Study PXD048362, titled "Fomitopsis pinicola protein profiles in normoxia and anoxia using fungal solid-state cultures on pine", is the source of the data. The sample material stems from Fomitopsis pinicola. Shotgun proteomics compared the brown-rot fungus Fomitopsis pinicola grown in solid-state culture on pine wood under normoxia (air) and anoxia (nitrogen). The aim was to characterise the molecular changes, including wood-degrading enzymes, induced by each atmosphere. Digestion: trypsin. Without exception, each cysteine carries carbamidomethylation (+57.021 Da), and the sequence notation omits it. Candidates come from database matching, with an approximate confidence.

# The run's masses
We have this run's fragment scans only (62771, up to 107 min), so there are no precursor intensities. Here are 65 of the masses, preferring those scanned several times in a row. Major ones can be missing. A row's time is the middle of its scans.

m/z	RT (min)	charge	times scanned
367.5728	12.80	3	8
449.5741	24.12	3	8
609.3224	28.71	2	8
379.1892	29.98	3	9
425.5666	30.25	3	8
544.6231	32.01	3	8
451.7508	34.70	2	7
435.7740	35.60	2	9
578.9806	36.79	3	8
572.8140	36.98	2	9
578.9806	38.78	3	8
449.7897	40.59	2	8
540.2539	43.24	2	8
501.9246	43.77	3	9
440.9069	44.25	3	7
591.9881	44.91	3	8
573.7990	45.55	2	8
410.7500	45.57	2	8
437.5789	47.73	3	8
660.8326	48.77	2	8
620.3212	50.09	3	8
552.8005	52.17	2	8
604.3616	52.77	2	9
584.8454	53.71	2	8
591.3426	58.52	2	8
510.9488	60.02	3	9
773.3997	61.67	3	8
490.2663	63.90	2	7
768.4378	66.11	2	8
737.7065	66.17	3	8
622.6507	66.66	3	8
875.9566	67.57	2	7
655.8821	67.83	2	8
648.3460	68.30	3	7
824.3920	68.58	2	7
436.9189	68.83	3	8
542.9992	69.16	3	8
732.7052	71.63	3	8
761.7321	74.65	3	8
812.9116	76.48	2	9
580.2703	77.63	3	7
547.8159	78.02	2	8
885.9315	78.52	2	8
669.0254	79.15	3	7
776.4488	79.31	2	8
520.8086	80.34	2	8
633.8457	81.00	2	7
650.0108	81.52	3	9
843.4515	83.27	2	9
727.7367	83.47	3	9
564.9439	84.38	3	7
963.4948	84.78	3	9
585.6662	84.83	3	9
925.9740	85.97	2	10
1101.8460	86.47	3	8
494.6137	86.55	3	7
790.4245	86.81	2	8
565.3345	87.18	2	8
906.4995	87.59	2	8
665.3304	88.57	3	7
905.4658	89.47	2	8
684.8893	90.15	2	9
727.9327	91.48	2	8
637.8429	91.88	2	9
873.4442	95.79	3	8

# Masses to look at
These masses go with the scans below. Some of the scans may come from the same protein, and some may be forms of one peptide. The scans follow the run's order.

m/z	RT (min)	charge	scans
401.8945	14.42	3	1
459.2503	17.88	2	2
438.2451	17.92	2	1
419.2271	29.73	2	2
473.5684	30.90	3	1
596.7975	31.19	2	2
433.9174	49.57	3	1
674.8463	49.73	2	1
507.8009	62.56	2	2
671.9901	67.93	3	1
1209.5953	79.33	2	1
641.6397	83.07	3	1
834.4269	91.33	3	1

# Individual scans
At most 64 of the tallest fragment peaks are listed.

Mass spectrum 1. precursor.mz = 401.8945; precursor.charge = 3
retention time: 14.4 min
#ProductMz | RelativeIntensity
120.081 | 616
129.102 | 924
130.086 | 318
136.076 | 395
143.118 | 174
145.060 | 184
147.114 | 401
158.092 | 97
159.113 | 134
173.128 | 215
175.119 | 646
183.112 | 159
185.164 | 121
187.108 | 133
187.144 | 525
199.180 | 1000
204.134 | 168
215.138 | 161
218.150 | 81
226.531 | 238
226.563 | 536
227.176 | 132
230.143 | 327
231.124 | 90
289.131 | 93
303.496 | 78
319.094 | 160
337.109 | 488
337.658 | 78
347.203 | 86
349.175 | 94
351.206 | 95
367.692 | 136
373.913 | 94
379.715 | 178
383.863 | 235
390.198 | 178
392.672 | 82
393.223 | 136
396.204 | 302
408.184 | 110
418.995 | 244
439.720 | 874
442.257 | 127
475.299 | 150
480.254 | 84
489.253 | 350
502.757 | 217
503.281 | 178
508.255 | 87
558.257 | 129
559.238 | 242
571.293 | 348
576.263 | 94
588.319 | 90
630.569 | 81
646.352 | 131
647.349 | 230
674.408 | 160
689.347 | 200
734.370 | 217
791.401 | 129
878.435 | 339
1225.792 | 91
Fragment assignments: 175.119 = y1, 347.203 = y3, 475.299 = y4, 647.349 = y6, 734.370 = y7, 367.692 = y7++, 791.401 = y8, 396.204 = y8++, 878.435 = y9, 439.720 = y9++, 489.253 = y10++, 227.176 = b2, 158.092 = y1-NH3, 480.254 = y10-H2O++, 199.180 = a2
Best candidate: LIVSGSGDKTAR (confidence 99%)

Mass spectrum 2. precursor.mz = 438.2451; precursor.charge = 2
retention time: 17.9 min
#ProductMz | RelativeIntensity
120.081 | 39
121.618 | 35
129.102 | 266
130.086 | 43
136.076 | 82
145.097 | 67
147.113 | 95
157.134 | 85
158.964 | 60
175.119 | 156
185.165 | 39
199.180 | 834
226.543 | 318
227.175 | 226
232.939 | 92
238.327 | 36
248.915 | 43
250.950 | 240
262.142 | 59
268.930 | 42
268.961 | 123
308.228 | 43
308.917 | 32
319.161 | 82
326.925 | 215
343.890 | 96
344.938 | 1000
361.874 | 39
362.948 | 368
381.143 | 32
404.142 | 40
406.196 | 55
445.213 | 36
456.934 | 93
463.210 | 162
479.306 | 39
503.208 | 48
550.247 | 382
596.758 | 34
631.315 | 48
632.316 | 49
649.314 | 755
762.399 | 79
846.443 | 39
Against scan 1, this peptide measures about 328.19 Da lighter. The peaks in common include that scan's b2. Shifted by that mass: that scan's y4 to 147.113 (y1 here), y6 to 319.161 (y3 here), y8 to 463.210 (y5 here), y9 to 550.247 (y6 here).
Fragment assignments: 147.113 = y1, 262.142 = y2, 319.161 = y3, 406.196 = y4, 463.210 = y5, 550.247 = y6, 649.314 = y7, 762.399 = y8, 227.175 = b2, 129.102 = y1-H2O, 130.086 = y1-NH3, 308.228 = b3-H2O, 199.180 = a2
Best candidate: LIVSGSGDK (confidence 99%)

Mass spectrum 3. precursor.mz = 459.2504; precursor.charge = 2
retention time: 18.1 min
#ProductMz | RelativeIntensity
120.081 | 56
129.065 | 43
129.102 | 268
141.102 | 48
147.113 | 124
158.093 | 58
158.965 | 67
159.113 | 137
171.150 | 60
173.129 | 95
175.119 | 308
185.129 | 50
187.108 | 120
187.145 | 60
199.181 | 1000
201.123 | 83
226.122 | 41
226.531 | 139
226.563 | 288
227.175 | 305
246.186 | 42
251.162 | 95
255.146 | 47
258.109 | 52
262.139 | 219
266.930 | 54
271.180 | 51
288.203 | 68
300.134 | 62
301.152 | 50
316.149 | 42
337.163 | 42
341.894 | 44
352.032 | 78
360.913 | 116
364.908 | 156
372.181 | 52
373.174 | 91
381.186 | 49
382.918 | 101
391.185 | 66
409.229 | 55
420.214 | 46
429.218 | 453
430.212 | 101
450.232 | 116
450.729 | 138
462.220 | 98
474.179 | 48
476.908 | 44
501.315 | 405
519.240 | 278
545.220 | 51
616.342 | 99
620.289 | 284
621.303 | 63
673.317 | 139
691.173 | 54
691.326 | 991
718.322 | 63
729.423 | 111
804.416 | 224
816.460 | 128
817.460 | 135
Fragment assignments: 147.113 = y1, 262.139 = y2, 391.185 = y3, 462.220 = y4, 519.240 = y5, 620.289 = y6, 691.326 = y7, 804.416 = y8, 227.175 = b2, 129.102 = y1-H2O, 373.174 = y3-H2O, 673.317 = y7-H2O, 337.163 = y7-H2O++, 199.181 = a2, 450.729 = prec-NH3++, 129.065 = internal-GA, 185.129 = internal-LA, 258.109 = internal-GAE, 301.152 = internal-ATGA
Best candidate: LLATGAEDK (confidence 99%)

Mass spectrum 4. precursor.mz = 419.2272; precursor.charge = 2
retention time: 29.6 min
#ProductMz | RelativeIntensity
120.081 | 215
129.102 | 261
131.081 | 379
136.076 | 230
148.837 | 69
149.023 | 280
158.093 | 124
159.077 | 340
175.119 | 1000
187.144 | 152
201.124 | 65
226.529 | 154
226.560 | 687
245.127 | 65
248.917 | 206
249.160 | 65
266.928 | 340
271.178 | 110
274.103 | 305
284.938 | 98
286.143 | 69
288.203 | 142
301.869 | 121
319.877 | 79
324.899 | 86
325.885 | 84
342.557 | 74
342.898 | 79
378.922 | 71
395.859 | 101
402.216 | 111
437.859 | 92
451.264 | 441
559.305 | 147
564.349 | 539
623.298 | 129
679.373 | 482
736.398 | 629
Fragment assignments: 175.119 = y1, 288.203 = y2, 451.264 = y3, 564.349 = y4, 679.373 = y5, 736.398 = y6, 159.077 = b2, 274.103 = b3, 158.093 = y1-NH3, 271.178 = y2-NH3, 131.081 = a2, 136.076 = immonium Y
Best candidate: TGDLYIR (confidence 99%)

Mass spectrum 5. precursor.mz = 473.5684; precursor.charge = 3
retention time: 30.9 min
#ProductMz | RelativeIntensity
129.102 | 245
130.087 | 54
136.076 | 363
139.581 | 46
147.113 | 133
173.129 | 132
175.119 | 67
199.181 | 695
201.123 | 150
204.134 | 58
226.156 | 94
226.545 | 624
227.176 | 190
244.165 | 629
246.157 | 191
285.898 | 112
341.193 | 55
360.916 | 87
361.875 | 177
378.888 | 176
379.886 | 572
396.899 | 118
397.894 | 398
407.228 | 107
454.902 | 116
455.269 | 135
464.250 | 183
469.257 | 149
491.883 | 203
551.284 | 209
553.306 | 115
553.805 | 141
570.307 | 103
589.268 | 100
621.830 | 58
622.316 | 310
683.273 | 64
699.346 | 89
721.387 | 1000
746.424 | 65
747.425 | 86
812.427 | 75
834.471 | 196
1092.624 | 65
Fragment assignments: 147.113 = y1, 204.134 = y2, 341.193 = y3, 469.257 = y4, 570.307 = y5, 699.346 = y6, 812.427 = y7, 129.102 = y1-H2O, 130.087 = y1-NH3, 589.268 = b5-H2O, 136.076 = immonium Y
Best candidate: QSLYDLETQHGK (confidence 90%)
Apparently also in the isolation window: IIVASGPYK [z=2] - 227.176 = b2, 407.228 = y3, 464.250 = y4, 551.284 = y5, 622.316 = y6, 721.387 = y7, 834.471 = y8

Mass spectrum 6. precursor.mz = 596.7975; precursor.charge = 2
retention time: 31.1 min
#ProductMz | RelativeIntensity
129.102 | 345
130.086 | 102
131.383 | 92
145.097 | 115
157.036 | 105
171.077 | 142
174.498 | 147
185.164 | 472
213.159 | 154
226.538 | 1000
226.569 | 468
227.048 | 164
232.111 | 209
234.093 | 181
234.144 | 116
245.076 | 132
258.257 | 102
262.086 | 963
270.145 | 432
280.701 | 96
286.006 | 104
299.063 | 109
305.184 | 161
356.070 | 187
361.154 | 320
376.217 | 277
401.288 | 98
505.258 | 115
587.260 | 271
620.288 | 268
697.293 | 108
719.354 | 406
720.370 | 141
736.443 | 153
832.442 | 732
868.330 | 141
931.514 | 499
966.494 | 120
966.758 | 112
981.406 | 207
Fragment assignments: 234.144 = y2, 305.184 = y3, 376.217 = y4, 505.258 = y5, 620.288 = y6, 719.354 = y7, 832.442 = y8, 931.514 = y9, 262.086 = b2, 361.154 = b3, 129.102 = y1-H2O, 130.086 = y1-NH3, 234.093 = a2, 185.164 = internal-VL-CO, 213.159 = internal-VL, 245.076 = internal-DE
Best candidate: TCVLVDEAASK (confidence 99%)

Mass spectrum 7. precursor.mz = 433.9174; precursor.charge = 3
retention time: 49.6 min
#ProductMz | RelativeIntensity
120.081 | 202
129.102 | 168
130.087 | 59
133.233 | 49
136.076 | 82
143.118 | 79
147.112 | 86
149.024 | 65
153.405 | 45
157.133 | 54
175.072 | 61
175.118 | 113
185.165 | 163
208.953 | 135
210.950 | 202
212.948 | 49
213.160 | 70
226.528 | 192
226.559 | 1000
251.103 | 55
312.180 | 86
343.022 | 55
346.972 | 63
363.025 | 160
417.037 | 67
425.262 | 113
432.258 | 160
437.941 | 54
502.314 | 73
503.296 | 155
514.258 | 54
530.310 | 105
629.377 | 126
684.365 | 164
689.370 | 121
Fragment assignments: 175.118 = y1, 432.258 = y4, 503.296 = y5, 514.258 = b4, 684.365 = b6
Best candidate: EREVLGLASLGR (confidence 90%)

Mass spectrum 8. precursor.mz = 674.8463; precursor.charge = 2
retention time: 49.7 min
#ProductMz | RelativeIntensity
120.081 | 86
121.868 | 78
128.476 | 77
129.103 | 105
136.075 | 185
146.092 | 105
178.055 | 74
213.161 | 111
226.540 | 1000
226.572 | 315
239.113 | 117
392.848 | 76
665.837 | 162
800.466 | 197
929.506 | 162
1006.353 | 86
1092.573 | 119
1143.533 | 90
Fragment assignments: 800.466 = y7, 929.506 = y8, 1092.573 = y9, 239.113 = b2-H2O, 665.837 = prec-H2O++, 136.075 = immonium Y
Best candidate: QQYEQEIAALR (confidence 90%)

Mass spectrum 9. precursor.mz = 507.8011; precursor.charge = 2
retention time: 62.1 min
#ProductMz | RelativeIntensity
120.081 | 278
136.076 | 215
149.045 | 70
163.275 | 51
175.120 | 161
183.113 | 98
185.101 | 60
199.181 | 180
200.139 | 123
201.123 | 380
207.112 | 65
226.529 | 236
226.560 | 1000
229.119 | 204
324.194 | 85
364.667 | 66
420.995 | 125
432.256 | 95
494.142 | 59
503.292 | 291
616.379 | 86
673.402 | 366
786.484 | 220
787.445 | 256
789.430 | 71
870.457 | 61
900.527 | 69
Relative to scan 7, the neutral mass is about 285.14 Da lighter. Shared peaks include that scan's y1, y4 and y5. Shifted by that mass: that scan's b4 to 229.119 (b2 here).
Fragment assignments: 175.120 = y1, 432.256 = y4, 503.292 = y5, 616.379 = y6, 673.402 = y7, 786.484 = y8, 229.119 = b2, 324.194 = b3-H2O, 201.123 = a2
Best candidate: EVLGLASLGR (confidence 99%)

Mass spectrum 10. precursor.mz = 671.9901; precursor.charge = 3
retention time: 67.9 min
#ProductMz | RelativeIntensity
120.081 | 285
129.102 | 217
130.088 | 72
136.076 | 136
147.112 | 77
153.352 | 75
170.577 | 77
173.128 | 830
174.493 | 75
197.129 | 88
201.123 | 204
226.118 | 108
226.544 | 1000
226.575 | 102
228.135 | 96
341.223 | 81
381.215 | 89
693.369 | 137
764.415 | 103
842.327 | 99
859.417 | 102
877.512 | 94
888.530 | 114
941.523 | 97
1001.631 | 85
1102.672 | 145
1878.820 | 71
Fragment assignments: 147.112 = y1, 381.215 = y3, 859.417 = y7, 201.123 = b2, 129.102 = y1-H2O, 130.088 = y1-NH3, 173.128 = a2, 120.081 = immonium F, 136.076 = immonium Y
Best candidate: TVFDGHQQEIYSLDFSK (confidence 90%)

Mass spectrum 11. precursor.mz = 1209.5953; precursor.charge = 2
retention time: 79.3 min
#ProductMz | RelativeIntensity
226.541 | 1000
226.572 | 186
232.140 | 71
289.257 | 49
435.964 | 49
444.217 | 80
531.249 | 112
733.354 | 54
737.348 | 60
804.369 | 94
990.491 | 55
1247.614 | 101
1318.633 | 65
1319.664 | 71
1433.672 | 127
Fragment assignments: 232.140 = y2, 444.217 = y4, 531.249 = y5, 804.369 = y7, 1247.614 = y12, 1318.633 = y13, 1433.672 = y14
Best candidate: ILSINEDTVDAGVTSVCISPDGR (confidence 90%)

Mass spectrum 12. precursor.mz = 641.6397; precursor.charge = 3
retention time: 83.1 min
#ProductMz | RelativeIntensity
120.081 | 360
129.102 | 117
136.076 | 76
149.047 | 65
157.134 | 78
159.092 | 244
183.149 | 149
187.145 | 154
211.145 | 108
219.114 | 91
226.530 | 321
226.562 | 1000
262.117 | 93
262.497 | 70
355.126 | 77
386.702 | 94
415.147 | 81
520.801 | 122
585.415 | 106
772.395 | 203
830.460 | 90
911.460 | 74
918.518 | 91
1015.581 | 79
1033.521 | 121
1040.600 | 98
Fragment assignments: 772.395 = y8, 386.702 = y8++, 1033.521 = y10, 129.102 = y1-H2O, 355.126 = b4-H2O, 120.081 = immonium F, 159.092 = immonium W
Best candidate: EGADWFAIFNPNGGKDGK (confidence 60%)

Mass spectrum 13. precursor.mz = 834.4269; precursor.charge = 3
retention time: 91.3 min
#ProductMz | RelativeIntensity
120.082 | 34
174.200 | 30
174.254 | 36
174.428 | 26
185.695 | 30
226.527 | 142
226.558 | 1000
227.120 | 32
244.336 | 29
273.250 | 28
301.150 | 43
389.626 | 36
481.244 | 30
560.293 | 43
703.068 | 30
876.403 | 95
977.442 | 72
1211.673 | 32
Fragment assignments: 560.293 = y4, 876.403 = y8, 977.442 = y9, 301.150 = b3
Best candidate: NSVISIDLSPAGSVLATGSGDWQAR (confidence 60%)

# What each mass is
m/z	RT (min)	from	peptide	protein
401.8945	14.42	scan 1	LIVSGSGDKTAR	Transcriptional repressor Tup1 N-terminal domain-containing protein (S8DKS9)
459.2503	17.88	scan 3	LLATGAEDK	Transcriptional repressor Tup1 N-terminal domain-containing protein (S8DKS9)
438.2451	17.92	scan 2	LIVSGSGDK	Transcriptional repressor Tup1 N-terminal domain-containing protein (S8DKS9)
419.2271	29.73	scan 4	TGDLYIR	Transcriptional repressor Tup1 N-terminal domain-containing protein (S8DKS9)
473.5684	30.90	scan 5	QSLYDLETQHGK	Transcriptional repressor Tup1 N-terminal domain-containing protein (S8DKS9)
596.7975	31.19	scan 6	TCVLVDEAASK	Transcriptional repressor Tup1 N-terminal domain-containing protein (S8DKS9)
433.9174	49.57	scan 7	EREVLGLASLGR	Transcriptional repressor Tup1 N-terminal domain-containing protein (S8DKS9)
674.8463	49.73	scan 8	QQYEQEIAALR	Transcriptional repressor Tup1 N-terminal domain-containing protein (S8DKS9)
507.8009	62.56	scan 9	EVLGLASLGR	Transcriptional repressor Tup1 N-terminal domain-containing protein (S8DKS9)
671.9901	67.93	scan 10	TVFDGHQQEIYSLDFSK	Transcriptional repressor Tup1 N-terminal domain-containing protein (S8DKS9)
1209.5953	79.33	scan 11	ILSINEDTVDAGVTSVCISPDGR	Transcriptional repressor Tup1 N-terminal domain-containing protein (S8DKS9)
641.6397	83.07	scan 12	EGADWFAIFNPNGGKDGK (uncertain)	a variant or close relative of Transcriptional repressor Tup1 N-terminal domain-containing protein (S8DKS9), if the peptide is right
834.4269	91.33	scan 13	NSVISIDLSPAGSVLATGSGDWQAR (uncertain)	Transcriptional repressor Tup1 N-terminal domain-containing protein (S8DKS9), if the peptide is right

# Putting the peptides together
- Scans 1, 2, 3, 4, 5, 6, 7, 8, 9, 10 and 11: 11 peptides of Transcriptional repressor Tup1 N-terminal domain-containing protein (FOMPIDRAFT_1154080, S8DKS9, Fomitopsis schrenkii). These scans cover residues 75-86, 89-99, 111-122, 579-596, 606-614, 628-644, 648-659 and 671-693 of its 861 residues. Scans 12 and 13 may belong here too.